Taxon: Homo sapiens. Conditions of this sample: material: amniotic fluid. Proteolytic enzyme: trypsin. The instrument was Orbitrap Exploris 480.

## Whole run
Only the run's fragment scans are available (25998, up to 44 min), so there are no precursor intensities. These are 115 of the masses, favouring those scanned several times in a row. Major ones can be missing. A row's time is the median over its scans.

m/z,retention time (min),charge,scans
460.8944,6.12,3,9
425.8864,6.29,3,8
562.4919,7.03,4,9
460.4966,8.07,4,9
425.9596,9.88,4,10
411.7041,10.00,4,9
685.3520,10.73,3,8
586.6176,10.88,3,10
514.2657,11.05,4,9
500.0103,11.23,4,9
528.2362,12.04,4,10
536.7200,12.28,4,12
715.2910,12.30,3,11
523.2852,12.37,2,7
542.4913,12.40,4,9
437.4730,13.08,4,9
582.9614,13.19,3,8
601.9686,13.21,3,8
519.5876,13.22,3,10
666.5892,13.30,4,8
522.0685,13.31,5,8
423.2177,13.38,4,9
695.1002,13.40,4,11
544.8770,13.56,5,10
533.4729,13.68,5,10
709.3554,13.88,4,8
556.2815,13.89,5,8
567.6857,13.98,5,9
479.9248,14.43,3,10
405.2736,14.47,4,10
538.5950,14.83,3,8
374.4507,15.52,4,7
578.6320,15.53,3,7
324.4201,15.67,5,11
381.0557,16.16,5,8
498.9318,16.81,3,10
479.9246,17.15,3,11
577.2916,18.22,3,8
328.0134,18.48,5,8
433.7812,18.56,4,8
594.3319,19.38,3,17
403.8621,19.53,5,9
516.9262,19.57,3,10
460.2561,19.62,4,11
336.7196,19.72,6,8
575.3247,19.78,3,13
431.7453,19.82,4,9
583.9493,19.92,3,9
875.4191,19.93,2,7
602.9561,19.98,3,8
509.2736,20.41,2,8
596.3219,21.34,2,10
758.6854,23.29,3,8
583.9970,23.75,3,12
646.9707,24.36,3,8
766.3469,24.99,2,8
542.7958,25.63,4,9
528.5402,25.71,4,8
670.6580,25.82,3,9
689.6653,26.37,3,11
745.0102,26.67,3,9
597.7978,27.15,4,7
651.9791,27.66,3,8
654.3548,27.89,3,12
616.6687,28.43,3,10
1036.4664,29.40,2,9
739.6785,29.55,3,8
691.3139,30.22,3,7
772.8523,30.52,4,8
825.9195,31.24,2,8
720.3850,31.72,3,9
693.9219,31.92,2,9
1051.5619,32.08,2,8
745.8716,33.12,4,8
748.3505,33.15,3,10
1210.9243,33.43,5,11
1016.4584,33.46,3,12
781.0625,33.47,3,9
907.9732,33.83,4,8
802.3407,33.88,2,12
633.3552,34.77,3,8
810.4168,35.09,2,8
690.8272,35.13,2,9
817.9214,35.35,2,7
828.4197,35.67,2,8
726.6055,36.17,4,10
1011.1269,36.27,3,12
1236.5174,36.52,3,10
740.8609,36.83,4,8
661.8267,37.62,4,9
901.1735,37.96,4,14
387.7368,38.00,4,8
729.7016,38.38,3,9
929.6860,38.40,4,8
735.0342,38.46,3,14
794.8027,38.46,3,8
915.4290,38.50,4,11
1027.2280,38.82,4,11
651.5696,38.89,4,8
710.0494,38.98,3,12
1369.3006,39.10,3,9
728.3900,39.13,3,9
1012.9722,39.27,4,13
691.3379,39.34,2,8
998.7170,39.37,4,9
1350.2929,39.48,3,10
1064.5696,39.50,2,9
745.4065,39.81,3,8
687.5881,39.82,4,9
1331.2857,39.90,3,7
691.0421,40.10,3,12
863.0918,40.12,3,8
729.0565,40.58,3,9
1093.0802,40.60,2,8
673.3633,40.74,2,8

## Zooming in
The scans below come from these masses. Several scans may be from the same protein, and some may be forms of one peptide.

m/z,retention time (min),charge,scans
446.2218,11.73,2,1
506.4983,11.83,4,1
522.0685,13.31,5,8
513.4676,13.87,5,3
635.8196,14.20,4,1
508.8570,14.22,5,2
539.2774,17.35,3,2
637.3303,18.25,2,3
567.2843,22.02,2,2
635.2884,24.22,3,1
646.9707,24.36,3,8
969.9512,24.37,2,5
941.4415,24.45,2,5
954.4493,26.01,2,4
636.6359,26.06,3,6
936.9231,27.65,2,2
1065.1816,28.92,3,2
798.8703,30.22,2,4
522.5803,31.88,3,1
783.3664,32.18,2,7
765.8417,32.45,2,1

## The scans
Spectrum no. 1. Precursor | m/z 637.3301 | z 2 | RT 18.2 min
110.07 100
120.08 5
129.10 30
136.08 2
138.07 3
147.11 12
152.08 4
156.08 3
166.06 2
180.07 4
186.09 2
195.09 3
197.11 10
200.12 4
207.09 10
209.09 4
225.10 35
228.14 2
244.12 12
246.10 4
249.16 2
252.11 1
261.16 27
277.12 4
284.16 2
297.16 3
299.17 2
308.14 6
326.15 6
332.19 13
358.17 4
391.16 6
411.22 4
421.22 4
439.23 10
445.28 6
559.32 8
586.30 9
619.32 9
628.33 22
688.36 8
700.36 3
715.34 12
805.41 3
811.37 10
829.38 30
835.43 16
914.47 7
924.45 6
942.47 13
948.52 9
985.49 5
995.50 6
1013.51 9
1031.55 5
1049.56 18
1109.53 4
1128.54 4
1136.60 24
Fragment annotation:
147.11	y1
261.16	y2
332.19	y3
445.28	y4
559.32	y5
688.36	y6
835.43	y7
948.52	y8
1049.56	y9
1136.60	y10
225.10	b2
326.15	b3
439.23	b4
586.30	b5
715.34	b6
358.17	b6^2+
829.38	b7
942.47	b8
1013.51	b9
129.10	y1-H2O
1031.55	y9-H2O
207.09	b2-H2O
308.14	b3-H2O
421.22	b4-H2O
811.37	b7-H2O
924.45	b8-H2O
995.50	b9-H2O
1109.53	b10-H2O
914.47	a8
628.33	p-H2O^2+
186.09	AN internal
228.14	NL internal
277.12	FE internal
299.17	NLA internal
391.16	FEN internal
110.07	immonium H
120.08	immonium F
ID: HSTIFENLANK
ID confidence: 99%
Protein: Serotransferrin (TF, P02787)

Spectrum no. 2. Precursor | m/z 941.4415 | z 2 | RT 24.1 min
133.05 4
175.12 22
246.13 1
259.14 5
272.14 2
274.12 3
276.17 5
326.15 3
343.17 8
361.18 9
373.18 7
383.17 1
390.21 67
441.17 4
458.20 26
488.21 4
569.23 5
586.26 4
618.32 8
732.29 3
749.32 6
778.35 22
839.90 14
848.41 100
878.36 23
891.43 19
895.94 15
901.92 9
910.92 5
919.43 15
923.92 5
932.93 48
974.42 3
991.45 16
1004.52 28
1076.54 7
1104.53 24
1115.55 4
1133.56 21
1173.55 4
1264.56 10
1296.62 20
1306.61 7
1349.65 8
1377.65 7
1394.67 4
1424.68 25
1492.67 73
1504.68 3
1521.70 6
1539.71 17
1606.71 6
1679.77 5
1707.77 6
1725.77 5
Fragment annotation:
175.12	y1
276.17	y2
390.21	y3
618.32	y5
778.35	y6
891.43	y7
1004.52	y8
1133.56	y9
1296.62	y10
1424.68	y11
1539.71	y12
848.41	y13^2+
343.17	b3
458.20	b4
586.26	b5
749.32	b6
878.36	b7
991.45	b8
1104.53	b9
1264.56	b10
1377.65	b11
1492.67	b12
1606.71	b13
1707.77	b14
259.14	y2-NH3
373.18	y3-NH3
488.21	y4-NH3
1115.55	y9-H2O
1521.70	y12-H2O
839.90	y13-NH3^2+
326.15	b3-NH3
441.17	b4-NH3
569.23	b5-NH3
732.29	b6-NH3
974.42	b8-NH3
1076.54	a9
1349.65	a11
1679.77	a14
932.93	p-NH3^2+
246.13	LC(+57.02)-CO internal
272.14	DR internal
274.12	LC(+57.02) internal
ID: ADRDQYELLC(+57.02)LDNTR
ID confidence: 99%
Protein: Serotransferrin (TF, P02787)

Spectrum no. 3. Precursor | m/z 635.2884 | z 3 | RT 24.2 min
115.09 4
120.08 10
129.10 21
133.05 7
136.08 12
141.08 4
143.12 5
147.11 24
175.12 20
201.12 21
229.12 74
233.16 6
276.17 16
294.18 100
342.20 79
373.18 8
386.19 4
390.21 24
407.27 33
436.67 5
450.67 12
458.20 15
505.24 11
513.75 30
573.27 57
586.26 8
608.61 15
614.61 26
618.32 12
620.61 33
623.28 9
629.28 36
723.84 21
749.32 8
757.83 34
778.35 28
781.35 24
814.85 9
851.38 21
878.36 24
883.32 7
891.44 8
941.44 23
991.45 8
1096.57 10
Relative to scan 2, this peptide measures about 21.97 Da heavier. The peaks in common include scan 2's b5, b6, y1, y2, y3, y5, y6 and y7.
Fragment annotation:
175.12	y1
276.17	y2
390.21	y3
505.24	y4
618.32	y5
778.35	y6
891.44	y7
723.84	y11^2+
781.35	y12^2+
573.27	y13^3+
458.20	b4
586.26	b5
749.32	b6
450.67	b7^2+
757.83	b12^2+
814.85	b13^2+
373.18	y3-NH3
883.32	b7-NH3
629.28	p-H2O^3+
136.08	immonium Y
ID: ADRDQYELLC(+57.02)LDNTR and a sodium ion in place of a proton (+21.982 Da), position not fixed by the fragments
ID confidence: 90%
Protein: Serotransferrin (TF, P02787)

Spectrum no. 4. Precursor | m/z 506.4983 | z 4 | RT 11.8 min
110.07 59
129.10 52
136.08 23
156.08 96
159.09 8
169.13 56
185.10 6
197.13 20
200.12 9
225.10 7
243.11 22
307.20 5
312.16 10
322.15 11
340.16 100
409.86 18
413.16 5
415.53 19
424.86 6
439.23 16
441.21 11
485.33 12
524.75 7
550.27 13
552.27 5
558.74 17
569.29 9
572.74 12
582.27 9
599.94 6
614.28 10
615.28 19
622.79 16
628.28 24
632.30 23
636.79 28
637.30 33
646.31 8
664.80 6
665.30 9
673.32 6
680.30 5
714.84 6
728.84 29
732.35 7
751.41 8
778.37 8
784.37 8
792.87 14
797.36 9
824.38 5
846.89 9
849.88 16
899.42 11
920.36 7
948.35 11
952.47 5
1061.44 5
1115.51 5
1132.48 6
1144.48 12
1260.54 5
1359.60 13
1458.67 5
Fragment annotation:
156.08	y1
243.11	y2
340.16	y3
439.23	y4
751.41	y7
524.75	y9^2+
582.27	y10^2+
646.31	y11^2+
849.88	y14^2+
899.42	y15^2+
599.94	y15^3+
632.30	y16^3+
569.29	b5
732.35	b6
636.79	b10^2+
424.86	b10^3+
728.84	b12^2+
792.87	b13^2+
225.10	y2-H2O
322.15	y3-H2O
550.27	y5-NH3
552.27	b5-NH3
628.28	b10-NH3^2+
784.37	b13-NH3^2+
197.13	PV internal
312.16	PVD internal
110.07	immonium H
136.08	immonium Y
ID: KPVDEYKDC(+57.02)HLAQVPSH
ID confidence: 99%
Protein: Serotransferrin (TF, P02787)

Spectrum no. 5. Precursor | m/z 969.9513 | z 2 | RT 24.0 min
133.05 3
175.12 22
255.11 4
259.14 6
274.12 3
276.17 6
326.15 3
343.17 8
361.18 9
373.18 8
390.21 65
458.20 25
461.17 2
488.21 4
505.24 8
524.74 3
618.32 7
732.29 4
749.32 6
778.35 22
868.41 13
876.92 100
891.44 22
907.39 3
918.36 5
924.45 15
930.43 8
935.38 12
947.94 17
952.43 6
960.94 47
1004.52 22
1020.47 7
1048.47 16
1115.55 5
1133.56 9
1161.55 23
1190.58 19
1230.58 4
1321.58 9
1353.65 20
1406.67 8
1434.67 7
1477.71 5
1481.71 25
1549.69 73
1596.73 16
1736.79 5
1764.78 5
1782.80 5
Against scan 2, the neutral mass is about 57.02 Da heavier. Recurring here: that scan's b6, y1, y2, y3, y5, y6, y7 and y8. Moved by the same mass: that scan's b7 to 935.38, b8 to 1048.47, b9 to 1161.55, b10 to 1321.58, b11 to 1434.67.
Fragment annotation:
175.12	y1
276.17	y2
390.21	y3
505.24	y4
618.32	y5
778.35	y6
891.44	y7
1004.52	y8
1190.58	y9
1353.65	y10
1481.71	y11
1596.73	y12
876.92	y13^2+
343.17	b3
458.20	b4
749.32	b6
935.38	b7
1048.47	b8
524.74	b8^2+
1161.55	b9
1321.58	b10
1434.67	b11
1549.69	b12
1764.78	b14
259.14	y2-NH3
373.18	y3-NH3
488.21	y4-NH3
868.41	y13-NH3^2+
326.15	b3-NH3
732.29	b6-NH3
918.36	b7-NH3
907.39	a7
1020.47	a8
1133.56	a9
1406.67	a11
1736.79	a14
960.94	p-H2O^2+
274.12	LC(+57.02) internal
ID: ADRDQYE(+57.02)LLC(+57.02)LDNTR
ID confidence: 90%
Protein: Serotransferrin (TF, P02787)

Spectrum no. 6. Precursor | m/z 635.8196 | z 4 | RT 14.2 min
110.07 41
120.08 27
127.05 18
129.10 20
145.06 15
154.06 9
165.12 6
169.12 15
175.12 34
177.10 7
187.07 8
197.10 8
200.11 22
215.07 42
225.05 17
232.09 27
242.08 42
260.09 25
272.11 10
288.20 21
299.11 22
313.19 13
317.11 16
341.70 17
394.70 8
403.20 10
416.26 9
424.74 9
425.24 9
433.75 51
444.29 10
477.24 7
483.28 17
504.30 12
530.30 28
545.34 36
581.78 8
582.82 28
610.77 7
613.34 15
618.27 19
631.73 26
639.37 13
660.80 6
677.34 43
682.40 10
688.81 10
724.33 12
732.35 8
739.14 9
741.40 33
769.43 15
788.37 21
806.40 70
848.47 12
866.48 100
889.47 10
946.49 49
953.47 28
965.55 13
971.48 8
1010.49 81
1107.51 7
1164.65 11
Fragment annotation:
175.12	y1
444.29	y4
545.34	y5
682.40	y6
341.70	y6^2+
769.43	y7
866.48	y8
433.75	y8^2+
965.55	y9
483.28	y9^2+
1164.65	y11
639.37	y12^2+
732.35	b6
688.81	b11^2+
724.33	b12^2+
848.47	y8-H2O
424.74	y8-H2O^2+
313.19	LAQ internal
110.07	immonium H
425.24	y8-H2O^2+ M+1
ID: KPVDEYKDC(+47.98)HLAQVPSHTVVAR
ID confidence: 85%
Protein: Serotransferrin (TF, P02787)

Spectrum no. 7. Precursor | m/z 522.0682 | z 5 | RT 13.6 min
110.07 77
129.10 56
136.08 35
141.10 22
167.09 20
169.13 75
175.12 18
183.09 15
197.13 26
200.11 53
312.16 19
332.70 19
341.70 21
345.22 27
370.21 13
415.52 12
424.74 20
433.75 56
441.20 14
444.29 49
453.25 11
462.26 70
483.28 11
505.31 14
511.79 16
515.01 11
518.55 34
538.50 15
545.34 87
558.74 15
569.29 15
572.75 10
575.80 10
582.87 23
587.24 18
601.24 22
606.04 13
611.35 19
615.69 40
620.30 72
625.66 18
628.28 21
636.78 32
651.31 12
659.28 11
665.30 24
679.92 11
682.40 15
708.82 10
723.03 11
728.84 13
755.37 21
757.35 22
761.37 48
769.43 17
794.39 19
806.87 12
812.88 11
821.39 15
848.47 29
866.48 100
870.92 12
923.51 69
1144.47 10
Fragment annotation: -
ID: none found

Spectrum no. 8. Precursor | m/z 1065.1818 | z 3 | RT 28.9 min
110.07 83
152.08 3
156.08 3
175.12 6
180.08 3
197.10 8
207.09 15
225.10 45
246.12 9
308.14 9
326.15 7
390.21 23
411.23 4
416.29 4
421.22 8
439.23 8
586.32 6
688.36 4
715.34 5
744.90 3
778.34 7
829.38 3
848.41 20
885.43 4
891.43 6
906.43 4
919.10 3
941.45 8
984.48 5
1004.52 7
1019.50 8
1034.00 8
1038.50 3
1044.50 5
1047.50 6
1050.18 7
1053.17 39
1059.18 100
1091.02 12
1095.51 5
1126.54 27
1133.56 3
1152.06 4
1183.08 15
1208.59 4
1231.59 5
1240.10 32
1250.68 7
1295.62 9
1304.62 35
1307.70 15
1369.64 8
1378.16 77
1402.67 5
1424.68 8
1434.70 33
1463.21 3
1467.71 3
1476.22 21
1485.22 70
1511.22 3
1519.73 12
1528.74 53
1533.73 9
Against scan 5, this peptide measures about 1254.64 Da heavier. Recurring here: that scan's y1, y3, y7 and y8. Shifted by that mass, divided by the ion's charge: that scan's b8^2+ to 1152.06 (b19^2+ here).
Fragment annotation:
175.12	y1
390.21	y3
891.43	y7
1004.52	y8
1133.56	y9
1424.68	y11
848.41	y13^2+
941.45	y15^2+
1034.00	y16^2+
1091.02	y17^2+
1126.54	y18^2+
1183.08	y19^2+
1240.10	y20^2+
1304.62	y21^2+
1378.16	y22^2+
1434.70	y23^2+
1485.22	y24^2+
1528.74	y25^2+
1019.50	y25^3+
225.10	b2
326.15	b3
439.23	b4
715.34	b6
829.38	b7
885.43	b15^2+
1095.51	b18^2+
1152.06	b19^2+
1208.59	b20^2+
1402.67	b23^2+
1231.59	y20-NH3^2+
1369.64	y22-NH3^2+
1476.22	y24-H2O^2+
1519.73	y25-H2O^2+
207.09	b2-H2O
308.14	b3-H2O
421.22	b4-H2O
197.10	a2
1059.18	p-H2O^3+
110.07	immonium H
ID: HSTIFENLANK(+57.02)ADRDQYELLC(+57.02)LDNTR
ID confidence: 85%
Protein: Serotransferrin (TF, P02787)

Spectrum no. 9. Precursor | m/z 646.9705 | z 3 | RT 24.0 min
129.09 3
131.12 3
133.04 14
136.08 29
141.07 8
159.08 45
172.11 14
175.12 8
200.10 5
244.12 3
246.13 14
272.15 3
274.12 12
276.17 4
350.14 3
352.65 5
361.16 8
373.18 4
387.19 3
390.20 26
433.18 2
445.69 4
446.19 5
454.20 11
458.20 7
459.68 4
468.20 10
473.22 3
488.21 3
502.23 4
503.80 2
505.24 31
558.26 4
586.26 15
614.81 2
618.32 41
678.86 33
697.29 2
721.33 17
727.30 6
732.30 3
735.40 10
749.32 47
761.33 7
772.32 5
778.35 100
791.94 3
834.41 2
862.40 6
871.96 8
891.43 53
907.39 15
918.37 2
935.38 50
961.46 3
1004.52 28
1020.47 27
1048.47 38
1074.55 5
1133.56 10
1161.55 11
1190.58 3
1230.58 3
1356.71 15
Same neutral mass as scan 5, in a different charge state and at about the same time. Recurring here: that scan's y1, y2, y4, y5, y6, y7, y8 and y9.
Fragment annotation:
175.12	y1
276.17	y2
505.24	y4
618.32	y5
778.35	y6
891.43	y7
1004.52	y8
1190.58	y9
458.20	b4
586.26	b5
749.32	b6
935.38	b7
468.20	b7^2+
1048.47	b8
1161.55	b9
488.21	y4-NH3
761.33	y6-NH3
732.30	b6-NH3
918.37	b7-NH3
459.68	b7-NH3^2+
159.08	a2
558.26	a5
721.33	a6
907.39	a7
1020.47	a8
1133.56	a9
246.13	LC(+57.02)-CO internal
274.12	LC(+57.02) internal
502.23	LC(+57.02)LD internal
133.04	immonium C(cam)
136.08	immonium Y
ID: ADRDQYE(+57.02)LLC(+57.02)LDNTR
ID confidence: 75%
Protein: Serotransferrin (TF, P02787), if the peptide is right

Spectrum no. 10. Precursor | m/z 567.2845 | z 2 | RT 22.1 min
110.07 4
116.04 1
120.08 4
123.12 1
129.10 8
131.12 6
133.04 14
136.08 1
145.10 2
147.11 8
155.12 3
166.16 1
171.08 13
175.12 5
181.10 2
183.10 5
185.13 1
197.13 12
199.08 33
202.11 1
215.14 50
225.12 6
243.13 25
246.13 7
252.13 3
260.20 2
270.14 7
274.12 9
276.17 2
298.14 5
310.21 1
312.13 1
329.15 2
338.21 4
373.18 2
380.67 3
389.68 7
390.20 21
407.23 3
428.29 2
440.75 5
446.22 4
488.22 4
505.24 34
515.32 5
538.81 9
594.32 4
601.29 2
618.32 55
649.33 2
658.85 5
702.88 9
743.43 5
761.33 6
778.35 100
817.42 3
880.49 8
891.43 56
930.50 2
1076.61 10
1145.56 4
Relative to scan 2, the neutral mass is about 748.31 Da lighter. Recurring here: scan 2's y1, y2, y5, y6 and y7. Moved by the same mass: scan 2's b8 to 243.13 (b2 here).
Fragment annotation:
175.12	y1
276.17	y2
505.24	y4
618.32	y5
778.35	y6
389.68	y6^2+
891.43	y7
446.22	y7^2+
243.13	b2
373.18	y3-NH3
601.29	y5-NH3
761.33	y6-NH3
380.67	y6-H2O^2+
225.12	b2-H2O
338.21	b3-H2O
215.14	a2
246.13	LC(+57.02)-CO internal
274.12	LC(+57.02) internal
133.04	immonium C(cam)
ID: ELLC(+57.02)LDNTR
ID confidence: 99%
Protein: Serotransferrin (TF, P02787)

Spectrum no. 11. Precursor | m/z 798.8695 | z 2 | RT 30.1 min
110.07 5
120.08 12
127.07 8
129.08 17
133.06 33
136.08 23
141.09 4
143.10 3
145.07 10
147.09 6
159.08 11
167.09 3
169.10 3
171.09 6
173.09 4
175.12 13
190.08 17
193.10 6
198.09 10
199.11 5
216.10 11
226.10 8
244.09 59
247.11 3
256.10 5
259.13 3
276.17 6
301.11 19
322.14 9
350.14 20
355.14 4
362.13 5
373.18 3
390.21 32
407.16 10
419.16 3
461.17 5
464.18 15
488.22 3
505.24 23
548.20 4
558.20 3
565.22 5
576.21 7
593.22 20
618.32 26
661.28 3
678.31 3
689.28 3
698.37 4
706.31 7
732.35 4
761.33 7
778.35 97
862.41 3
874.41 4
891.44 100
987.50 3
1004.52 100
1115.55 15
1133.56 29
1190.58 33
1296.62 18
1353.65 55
Relative to scan 2, this peptide measures about 285.14 Da lighter. The peaks in common include that scan's y2, y3, y5, y6, y7, y8, y9 and y10. Shifted by that mass: that scan's b5 to 301.11 (b2 here), b7 to 593.22 (b4 here), b8 to 706.31 (b5 here).
Fragment annotation:
175.12	y1
276.17	y2
390.21	y3
505.24	y4
618.32	y5
778.35	y6
891.44	y7
1004.52	y8
1133.56	y9
1296.62	y10
301.11	b2
593.22	b4
706.31	b5
373.18	y3-NH3
761.33	y6-NH3
874.41	y7-NH3
987.50	y8-NH3
1115.55	y9-H2O
689.28	b5-NH3
565.22	a4
678.31	a5
216.10	NT internal
136.08	immonium Y
ID: (+57.02)-DQYELLC(+57.02)LDNTR
ID confidence: 65%
Other contenders: D(+57.02)QYELLC(+57.02)LDNTR (5%)
Same sequence; the site is what is uncertain.
Protein: Serotransferrin (TF, P02787), if the peptide is right

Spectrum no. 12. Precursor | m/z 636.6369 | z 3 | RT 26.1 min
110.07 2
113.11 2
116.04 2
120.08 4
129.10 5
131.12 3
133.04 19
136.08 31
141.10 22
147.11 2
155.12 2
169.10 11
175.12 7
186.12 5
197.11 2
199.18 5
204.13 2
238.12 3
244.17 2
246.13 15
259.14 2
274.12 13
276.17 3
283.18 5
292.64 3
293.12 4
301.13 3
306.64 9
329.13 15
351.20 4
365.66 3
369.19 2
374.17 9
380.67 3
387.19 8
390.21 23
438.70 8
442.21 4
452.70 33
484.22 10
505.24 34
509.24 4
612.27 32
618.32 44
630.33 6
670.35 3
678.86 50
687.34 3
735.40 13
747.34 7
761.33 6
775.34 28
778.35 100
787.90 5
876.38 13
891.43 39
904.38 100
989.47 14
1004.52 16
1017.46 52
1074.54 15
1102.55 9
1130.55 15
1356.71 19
Compared with scan 2, the neutral mass is about 26.02 Da heavier. The peaks in common include scan 2's y1, y2, y3, y5, y6, y7 and y8. Moved by the same mass: that scan's b3 to 369.19, b4 to 484.22, b5 to 612.27, b6 to 775.34, b7 to 904.38.
Fragment annotation:
175.12	y1
276.17	y2
390.21	y3
505.24	y4
618.32	y5
778.35	y6
891.43	y7
1004.52	y8
369.19	b3
484.22	b4
612.27	b5
306.64	b5^2+
775.34	b6
904.38	b7
452.70	b7^2+
1017.46	b8
509.24	b8^2+
1130.55	b9
259.14	y2-NH3
761.33	y6-NH3
380.67	y6-H2O^2+
747.34	a6
876.38	a7
989.47	a8
1102.55	a9
246.13	LC(+57.02)-CO internal
274.12	LC(+57.02) internal
133.04	immonium C(cam)
136.08	immonium Y
ID: (+26.02)-ADRDQYELLC(+57.02)LDNTR
ID confidence: 75%
Protein: Serotransferrin (TF, P02787), if the peptide is right

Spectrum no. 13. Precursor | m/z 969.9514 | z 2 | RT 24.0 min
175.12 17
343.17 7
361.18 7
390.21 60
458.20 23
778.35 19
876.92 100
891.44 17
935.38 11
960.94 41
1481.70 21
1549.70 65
Same precursor as scan 5 and at about the same time. The peaks in common include that scan's b7, b12, y1, y3, y6, y7, y11 and y13^2+.
Fragment annotation:
175.12	y1
390.21	y3
778.35	y6
891.44	y7
1481.70	y11
876.92	y13^2+
343.17	b3
458.20	b4
935.38	b7
1549.70	b12
960.94	p-H2O^2+
ID: ADRDQYE(+57.02)LLC(+57.02)LDNTR
ID confidence: 70%
Protein: Serotransferrin (TF, P02787), if the peptide is right

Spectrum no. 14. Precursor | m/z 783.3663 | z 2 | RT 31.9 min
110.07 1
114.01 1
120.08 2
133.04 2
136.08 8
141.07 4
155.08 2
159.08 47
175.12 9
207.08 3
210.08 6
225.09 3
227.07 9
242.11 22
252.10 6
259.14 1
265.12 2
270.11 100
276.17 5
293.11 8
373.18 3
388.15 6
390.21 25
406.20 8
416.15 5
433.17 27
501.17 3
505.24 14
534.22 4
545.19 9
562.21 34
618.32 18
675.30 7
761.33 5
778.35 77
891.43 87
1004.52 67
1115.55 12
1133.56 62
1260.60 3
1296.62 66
Compared with scan 2, the neutral mass is about 316.15 Da lighter. The peaks in common include that scan's y2, y3, y5, y6, y7, y8, y9 and y10. Shifted by that mass: scan 2's b5 to 270.11 (b2 here), b6 to 433.17 (b3 here), b7 to 562.21 (b4 here), b8 to 675.30 (b5 here).
Fragment annotation:
175.12	y1
276.17	y2
390.21	y3
505.24	y4
618.32	y5
778.35	y6
891.43	y7
1004.52	y8
1133.56	y9
1296.62	y10
270.11	b2
433.17	b3
562.21	b4
675.30	b5
259.14	y2-NH3
373.18	y3-NH3
761.33	y6-NH3
1115.55	y9-H2O
252.10	b2-H2O
416.15	b3-NH3
545.19	b4-NH3
242.11	a2
534.22	a4
265.12	YE-CO internal
293.11	YE internal
406.20	YEL internal
133.04	immonium C(cam)
136.08	immonium Y
ID: (+26.02)-DQYELLC(+57.02)LDNTR
ID confidence: 80%
Protein: Serotransferrin (TF, P02787), if the peptide is right

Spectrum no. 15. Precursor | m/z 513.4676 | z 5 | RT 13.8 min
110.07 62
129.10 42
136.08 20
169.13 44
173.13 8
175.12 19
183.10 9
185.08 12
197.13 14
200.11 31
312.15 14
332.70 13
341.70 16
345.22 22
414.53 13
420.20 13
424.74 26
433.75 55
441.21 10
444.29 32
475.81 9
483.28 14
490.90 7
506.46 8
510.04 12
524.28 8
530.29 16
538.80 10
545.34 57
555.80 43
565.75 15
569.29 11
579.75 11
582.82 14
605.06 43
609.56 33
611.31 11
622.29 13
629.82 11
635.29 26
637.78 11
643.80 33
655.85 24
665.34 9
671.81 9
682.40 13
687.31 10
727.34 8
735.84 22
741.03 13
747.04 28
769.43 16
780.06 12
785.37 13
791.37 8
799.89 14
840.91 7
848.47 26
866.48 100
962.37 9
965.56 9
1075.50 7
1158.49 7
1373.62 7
Against scan 6, the neutral mass is about 23.05 Da heavier. The peaks in common include that scan's y5, y6, y6^2+, y7, y8, y8^2+, y9 and y9^2+.
Fragment annotation:
175.12	y1
345.22	y3
444.29	y4
545.34	y5
682.40	y6
341.70	y6^2+
769.43	y7
866.48	y8
433.75	y8^2+
965.56	y9
483.28	y9^2+
582.82	y11^2+
747.04	y19^3+
780.06	y20^3+
569.29	b5
643.80	b10^2+
490.90	b12^3+
799.89	b13^2+
332.70	y6-H2O^2+
848.47	y8-H2O
424.74	y8-H2O^2+
538.80	y10-NH3^2+
635.29	b10-NH3^2+
727.34	b12-NH3^2+
791.37	b13-NH3^2+
840.91	b14-NH3^2+
169.13	PV-CO internal
197.13	PV internal
110.07	immonium H
136.08	immonium Y
ID: KPVDEYKD(+14.02)C(+57.02)HLAQVPSHTVVAR
ID confidence: 60%
Other contenders: KPVDEYK(+14.02)DC(+57.02)HLAQVPSHTVVAR (15%); KPVDE(+14.02)YKDC(+57.02)HLAQVPSHTVVAR (10%)
Same sequence; the site is what is uncertain.
Protein: Serotransferrin (TF, P02787)

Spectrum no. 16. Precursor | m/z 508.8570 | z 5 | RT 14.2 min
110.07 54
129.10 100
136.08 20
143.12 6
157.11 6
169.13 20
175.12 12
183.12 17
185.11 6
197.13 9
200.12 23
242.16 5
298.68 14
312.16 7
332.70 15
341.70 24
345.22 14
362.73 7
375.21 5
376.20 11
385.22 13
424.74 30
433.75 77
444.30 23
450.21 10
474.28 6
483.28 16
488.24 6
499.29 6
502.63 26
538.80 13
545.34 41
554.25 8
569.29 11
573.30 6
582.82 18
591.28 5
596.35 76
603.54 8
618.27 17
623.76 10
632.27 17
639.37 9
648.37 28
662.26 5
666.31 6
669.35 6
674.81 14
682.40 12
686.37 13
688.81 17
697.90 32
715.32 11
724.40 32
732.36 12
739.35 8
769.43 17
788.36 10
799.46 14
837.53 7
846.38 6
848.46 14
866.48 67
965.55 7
Same neutral mass as scan 6, in a different charge state and at about the same time. The peaks in common include that scan's y6, y6^2+, y7, y8, y8^2+, y9, y9^2+ and y12^2+.
Fragment annotation:
175.12	y1
345.22	y3
444.30	y4
545.34	y5
682.40	y6
341.70	y6^2+
769.43	y7
385.22	y7^2+
866.48	y8
433.75	y8^2+
965.55	y9
483.28	y9^2+
639.37	y12^2+
739.35	y19^3+
569.29	b5
732.36	b6
632.27	b10^2+
688.81	b11^2+
788.36	b13^2+
591.28	b15^3+
157.11	y1-H2O
332.70	y6-H2O^2+
424.74	y8-H2O^2+
474.28	y9-H2O^2+
538.80	y10-NH3^2+
623.76	b10-NH3^2+
110.07	immonium H
136.08	immonium Y
ID: KPVDEYKDC(+47.98)HLAQVPSHTVVAR
ID confidence: 85%
Protein: Serotransferrin (TF, P02787)

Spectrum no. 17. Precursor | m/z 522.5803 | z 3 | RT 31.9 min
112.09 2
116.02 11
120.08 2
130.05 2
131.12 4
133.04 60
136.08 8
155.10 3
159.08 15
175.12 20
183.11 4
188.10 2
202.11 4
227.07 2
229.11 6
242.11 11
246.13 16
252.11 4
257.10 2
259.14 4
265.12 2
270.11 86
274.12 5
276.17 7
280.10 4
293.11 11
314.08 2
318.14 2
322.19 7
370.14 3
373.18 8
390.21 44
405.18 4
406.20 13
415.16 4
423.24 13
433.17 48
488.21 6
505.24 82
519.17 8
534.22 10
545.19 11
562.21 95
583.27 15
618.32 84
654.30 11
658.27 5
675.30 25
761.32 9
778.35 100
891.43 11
Compared with scan 2, this peptide measures about 316.15 Da lighter. The peaks in common include that scan's y1, y2, y3, y5, y6 and y7. Moved by the same mass: that scan's b5 to 270.11 (b2 here), b6 to 433.17 (b3 here), b7 to 562.21 (b4 here), b8 to 675.30 (b5 here).
Fragment annotation:
175.12	y1
276.17	y2
390.21	y3
505.24	y4
618.32	y5
778.35	y6
891.43	y7
270.11	b2
433.17	b3
562.21	b4
675.30	b5
259.14	y2-NH3
373.18	y3-NH3
488.21	y4-NH3
761.32	y6-NH3
415.16	b3-H2O
545.19	b4-NH3
658.27	b5-NH3
242.11	a2
405.18	a3
534.22	a4
246.13	LC(+57.02)-CO internal
265.12	YE-CO internal
274.12	LC(+57.02) internal
293.11	YE internal
406.20	YEL internal
112.09	immonium R-NH3
133.04	immonium C(cam)
136.08	immonium Y
ID: (+26.02)-DQYELLC(+57.02)LDNTR
ID confidence: 90%
Protein: Serotransferrin (TF, P02787)

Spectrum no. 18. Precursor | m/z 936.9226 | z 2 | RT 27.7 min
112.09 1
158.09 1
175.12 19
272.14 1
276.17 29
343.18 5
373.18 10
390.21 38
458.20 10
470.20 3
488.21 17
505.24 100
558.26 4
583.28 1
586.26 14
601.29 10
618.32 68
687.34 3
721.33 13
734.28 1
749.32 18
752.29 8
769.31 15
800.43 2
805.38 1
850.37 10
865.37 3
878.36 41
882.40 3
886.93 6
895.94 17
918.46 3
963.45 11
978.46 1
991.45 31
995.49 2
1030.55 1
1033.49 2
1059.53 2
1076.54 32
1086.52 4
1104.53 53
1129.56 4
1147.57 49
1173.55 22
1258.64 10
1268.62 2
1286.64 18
Compared with scan 2, the neutral mass is about 9.04 Da lighter. The peaks in common include that scan's b6, b7, b8, b9, y1, y2, y3 and y5. Shifted by that mass: scan 2's y6 to 769.31, y7 to 882.40, y8 to 995.49.
Fragment annotation:
175.12	y1
276.17	y2
390.21	y3
505.24	y4
618.32	y5
769.31	y6
882.40	y7
995.49	y8
343.18	b3
458.20	b4
586.26	b5
749.32	b6
878.36	b7
991.45	b8
1104.53	b9
158.09	y1-NH3
373.18	y3-NH3
488.21	y4-NH3
601.29	y5-NH3
752.29	y6-NH3
865.37	y7-NH3
978.46	y8-NH3
1086.52	b9-H2O
558.26	a5
721.33	a6
850.37	a7
963.45	a8
1076.54	a9
272.14	DR internal
112.09	immonium R-NH3
ID: ADRDQYELLC(+47.98)LDNTR
ID confidence: 90%
Protein: Serotransferrin (TF, P02787)

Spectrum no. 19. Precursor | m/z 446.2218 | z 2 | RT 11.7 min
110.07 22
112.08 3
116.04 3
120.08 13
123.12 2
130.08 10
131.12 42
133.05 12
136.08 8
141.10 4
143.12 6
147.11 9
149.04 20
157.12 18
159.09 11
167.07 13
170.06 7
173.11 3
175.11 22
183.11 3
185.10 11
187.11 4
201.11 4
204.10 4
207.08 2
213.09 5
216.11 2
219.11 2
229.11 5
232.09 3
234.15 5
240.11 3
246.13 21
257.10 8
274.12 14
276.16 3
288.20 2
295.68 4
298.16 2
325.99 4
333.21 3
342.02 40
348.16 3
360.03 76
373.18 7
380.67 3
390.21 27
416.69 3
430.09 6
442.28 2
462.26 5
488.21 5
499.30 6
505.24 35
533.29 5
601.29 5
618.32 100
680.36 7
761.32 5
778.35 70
Compared with scan 10, this peptide measures about 242.13 Da lighter. Recurring here: scan 10's y2, y4, y5 and y6.
Fragment annotation:
276.16	y2
390.21	y3
505.24	y4
618.32	y5
778.35	y6
274.12	b2
373.18	y3-NH3
488.21	y4-NH3
601.29	y5-NH3
761.32	y6-NH3
380.67	y6-H2O^2+
246.13	a2
ID: LC(+57.02)LDNTR
ID confidence: 99%
Protein: Serotransferrin (TF, P02787)

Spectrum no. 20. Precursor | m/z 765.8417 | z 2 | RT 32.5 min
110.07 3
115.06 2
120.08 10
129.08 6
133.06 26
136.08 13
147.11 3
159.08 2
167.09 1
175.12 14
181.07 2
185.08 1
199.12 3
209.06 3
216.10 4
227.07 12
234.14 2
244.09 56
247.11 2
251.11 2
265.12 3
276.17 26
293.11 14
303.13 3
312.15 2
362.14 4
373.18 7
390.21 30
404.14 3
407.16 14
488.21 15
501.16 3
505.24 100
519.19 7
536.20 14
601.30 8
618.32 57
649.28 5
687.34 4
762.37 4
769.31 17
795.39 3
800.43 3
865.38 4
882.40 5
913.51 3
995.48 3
Compared with scan 18, the neutral mass is about 342.16 Da lighter. The peaks in common include that scan's y1, y2, y3, y4, y5, y6, y7 and y8. Moved by the same mass: scan 18's b5 to 244.09 (b2 here), b6 to 407.16 (b3 here), b7 to 536.20 (b4 here), b8 to 649.28 (b5 here), b9 to 762.37 (b6 here).
Fragment annotation:
175.12	y1
276.17	y2
390.21	y3
505.24	y4
618.32	y5
769.31	y6
882.40	y7
995.48	y8
244.09	b2
407.16	b3
536.20	b4
649.28	b5
762.37	b6
373.18	y3-NH3
488.21	y4-NH3
601.30	y5-NH3
265.12	YE-CO internal
293.11	YE internal
136.08	immonium Y
ID: DQYELLC(+47.98)LDNTR
ID confidence: 90%
Protein: Serotransferrin (TF, P02787)

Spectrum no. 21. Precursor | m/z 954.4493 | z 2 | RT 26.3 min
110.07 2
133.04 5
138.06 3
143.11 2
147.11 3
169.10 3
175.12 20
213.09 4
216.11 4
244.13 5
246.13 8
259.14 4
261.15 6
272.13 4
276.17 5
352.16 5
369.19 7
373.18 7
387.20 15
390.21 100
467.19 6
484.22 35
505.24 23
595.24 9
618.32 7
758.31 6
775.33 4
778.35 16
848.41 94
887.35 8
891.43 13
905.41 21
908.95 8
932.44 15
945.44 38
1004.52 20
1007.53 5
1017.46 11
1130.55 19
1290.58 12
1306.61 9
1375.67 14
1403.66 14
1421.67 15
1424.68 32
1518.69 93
Compared with scan 2, this peptide measures about 26.02 Da heavier. The peaks in common include that scan's y2, y3, y5, y6, y7, y8, y11 and y13^2+. Moved by the same mass: that scan's b3 to 369.19, b4 to 484.22, b6 to 775.33, b8 to 1017.46, b9 to 1130.55.
Fragment annotation:
175.12	y1
276.17	y2
390.21	y3
505.24	y4
618.32	y5
778.35	y6
891.43	y7
1004.52	y8
1424.68	y11
848.41	y13^2+
213.09	b2
369.19	b3
484.22	b4
775.33	b6
1017.46	b8
1130.55	b9
1290.58	b10
1403.66	b11
1518.69	b12
259.14	y2-NH3
373.18	y3-NH3
352.16	b3-NH3
467.19	b4-NH3
595.24	b5-NH3
758.31	b6-NH3
887.35	b7-NH3
1375.67	a11
945.44	p-H2O^2+
272.13	DR internal
133.04	immonium C(cam)
ID: (+26.02)-ADRDQYELLC(+57.02)LDNTR
ID confidence: 90%
Protein: Serotransferrin (TF, P02787)

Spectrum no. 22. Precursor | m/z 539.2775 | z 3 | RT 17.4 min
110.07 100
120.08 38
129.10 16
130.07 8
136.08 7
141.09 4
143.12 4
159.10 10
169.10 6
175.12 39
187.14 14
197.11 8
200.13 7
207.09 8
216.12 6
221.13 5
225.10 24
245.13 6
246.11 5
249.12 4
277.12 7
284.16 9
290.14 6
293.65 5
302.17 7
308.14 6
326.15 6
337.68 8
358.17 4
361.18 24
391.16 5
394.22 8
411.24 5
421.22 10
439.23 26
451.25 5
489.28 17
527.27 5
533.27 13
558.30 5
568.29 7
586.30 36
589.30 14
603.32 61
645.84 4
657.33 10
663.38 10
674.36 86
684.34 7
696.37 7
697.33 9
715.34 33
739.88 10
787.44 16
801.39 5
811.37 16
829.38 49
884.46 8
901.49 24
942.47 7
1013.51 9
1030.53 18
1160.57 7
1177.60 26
Compared with scan 1, this peptide measures about 342.17 Da heavier. Shared peaks include that scan's b3, b4, b5, b6, b6^2+, b7, b8 and b9. Moved by the same mass: that scan's y1 to 489.28 (y4 here), y2 to 603.32 (y5 here), y3 to 674.36 (y6 here), y4 to 787.44 (y7 here), y5 to 901.49 (y8 here).
Fragment annotation:
175.12	y1
290.14	y2
361.18	y3
489.28	y4
603.32	y5
302.17	y5^2+
674.36	y6
337.68	y6^2+
787.44	y7
394.22	y7^2+
901.49	y8
451.25	y8^2+
1030.53	y9
1177.60	y10
589.30	y10^2+
645.84	y11^2+
696.37	y12^2+
739.88	y13^2+
225.10	b2
326.15	b3
439.23	b4
586.30	b5
293.65	b5^2+
715.34	b6
358.17	b6^2+
829.38	b7
942.47	b8
1013.51	b9
657.33	y6-NH3
884.46	y8-NH3
1160.57	y10-NH3
207.09	b2-H2O
308.14	b3-H2O
421.22	b4-H2O
568.29	b5-H2O
697.33	b6-H2O
811.37	b7-H2O
411.24	a4
558.30	a5
801.39	a7
533.27	p-H2O^3+
249.12	FE-CO internal
277.12	FE internal
391.16	FEN internal
110.07	immonium H
120.08	immonium F
ID: HSTIFENLANKADR
ID confidence: 99%
Protein: Serotransferrin (TF, P02787)

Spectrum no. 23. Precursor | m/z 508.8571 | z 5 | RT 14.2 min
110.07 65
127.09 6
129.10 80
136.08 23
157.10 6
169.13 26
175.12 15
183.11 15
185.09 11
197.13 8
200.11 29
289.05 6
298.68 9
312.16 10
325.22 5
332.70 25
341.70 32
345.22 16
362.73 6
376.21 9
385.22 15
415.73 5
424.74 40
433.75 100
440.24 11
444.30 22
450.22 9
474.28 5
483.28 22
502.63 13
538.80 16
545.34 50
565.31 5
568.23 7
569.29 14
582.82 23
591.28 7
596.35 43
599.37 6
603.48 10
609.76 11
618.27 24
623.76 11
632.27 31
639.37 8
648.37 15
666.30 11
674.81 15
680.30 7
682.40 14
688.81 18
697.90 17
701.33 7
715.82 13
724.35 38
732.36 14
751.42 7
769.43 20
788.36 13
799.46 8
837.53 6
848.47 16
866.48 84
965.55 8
The same neutral mass as scan 6, at another charge and at about the same time. The peaks in common include scan 6's y6, y6^2+, y7, y8, y8^2+, y9, y9^2+ and y12^2+.
Fragment annotation:
175.12	y1
345.22	y3
545.34	y5
682.40	y6
341.70	y6^2+
769.43	y7
385.22	y7^2+
866.48	y8
433.75	y8^2+
965.55	y9
483.28	y9^2+
639.37	y12^2+
325.22	b3
732.36	b6
632.27	b10^2+
688.81	b11^2+
788.36	b13^2+
591.28	b15^3+
332.70	y6-H2O^2+
751.42	y7-H2O
376.21	y7-H2O^2+
848.47	y8-H2O
424.74	y8-H2O^2+
474.28	y9-H2O^2+
538.80	y10-NH3^2+
623.76	b10-NH3^2+
680.30	b11-NH3^2+
715.82	b12-NH3^2+
157.10	PS-CO internal
169.13	PV-CO internal
185.09	PS internal
197.13	PV internal
110.07	immonium H
136.08	immonium Y
ID: KPVDEYKDC(+47.98)HLAQVPSHTVVAR
ID confidence: 85%
Protein: Serotransferrin (TF, P02787)

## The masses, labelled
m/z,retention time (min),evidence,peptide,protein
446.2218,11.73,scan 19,LC(+57.02)LDNTR,TF
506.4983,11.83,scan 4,KPVDEYKDC(+57.02)HLAQVPSH,TF
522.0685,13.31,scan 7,no label,-
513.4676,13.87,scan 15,KPVDEYKD(+14.02)C(+57.02)HLAQVPSHTVVAR (site uncertain),TF
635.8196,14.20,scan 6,KPVDEYKDC(+47.98)HLAQVPSHTVVAR,TF
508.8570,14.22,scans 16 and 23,KPVDEYKDC(+47.98)HLAQVPSHTVVAR,TF
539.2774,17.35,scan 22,HSTIFENLANKADR,TF
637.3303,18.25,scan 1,HSTIFENLANK,TF
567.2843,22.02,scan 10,ELLC(+57.02)LDNTR,TF
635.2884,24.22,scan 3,"ADRDQYELLC(+57.02)LDNTR and a sodium ion in place of a proton (+21.982 Da), position not fixed by the fragments",TF
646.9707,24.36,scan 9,ADRDQYE(+57.02)LLC(+57.02)LDNTR (uncertain),"TF, if the peptide is right"
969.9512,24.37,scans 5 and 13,ADRDQYE(+57.02)LLC(+57.02)LDNTR,TF
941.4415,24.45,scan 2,ADRDQYELLC(+57.02)LDNTR,TF
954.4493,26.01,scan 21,(+26.02)-ADRDQYELLC(+57.02)LDNTR,TF
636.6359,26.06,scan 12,(+26.02)-ADRDQYELLC(+57.02)LDNTR (uncertain),"TF, if the peptide is right"
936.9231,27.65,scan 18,ADRDQYELLC(+47.98)LDNTR,TF
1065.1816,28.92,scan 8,HSTIFENLANK(+57.02)ADRDQYELLC(+57.02)LDNTR,TF
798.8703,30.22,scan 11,(+57.02)-DQYELLC(+57.02)LDNTR (uncertain),"TF, if the peptide is right"
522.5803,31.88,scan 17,(+26.02)-DQYELLC(+57.02)LDNTR,TF
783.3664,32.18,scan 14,(+26.02)-DQYELLC(+57.02)LDNTR (uncertain),"TF, if the peptide is right"
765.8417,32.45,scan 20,DQYELLC(+47.98)LDNTR,TF

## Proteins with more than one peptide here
- Scans 1, 2, 3, 4, 5, 6, 8, 10, 15, 16, 17, 18, 19, 20, 21, 22 and 23: 9 peptides of Serotransferrin (TF, P02787). These scans cover residues 226-273 of its 698 residues. Scans 9, 11, 12, 13 and 14 may belong here too.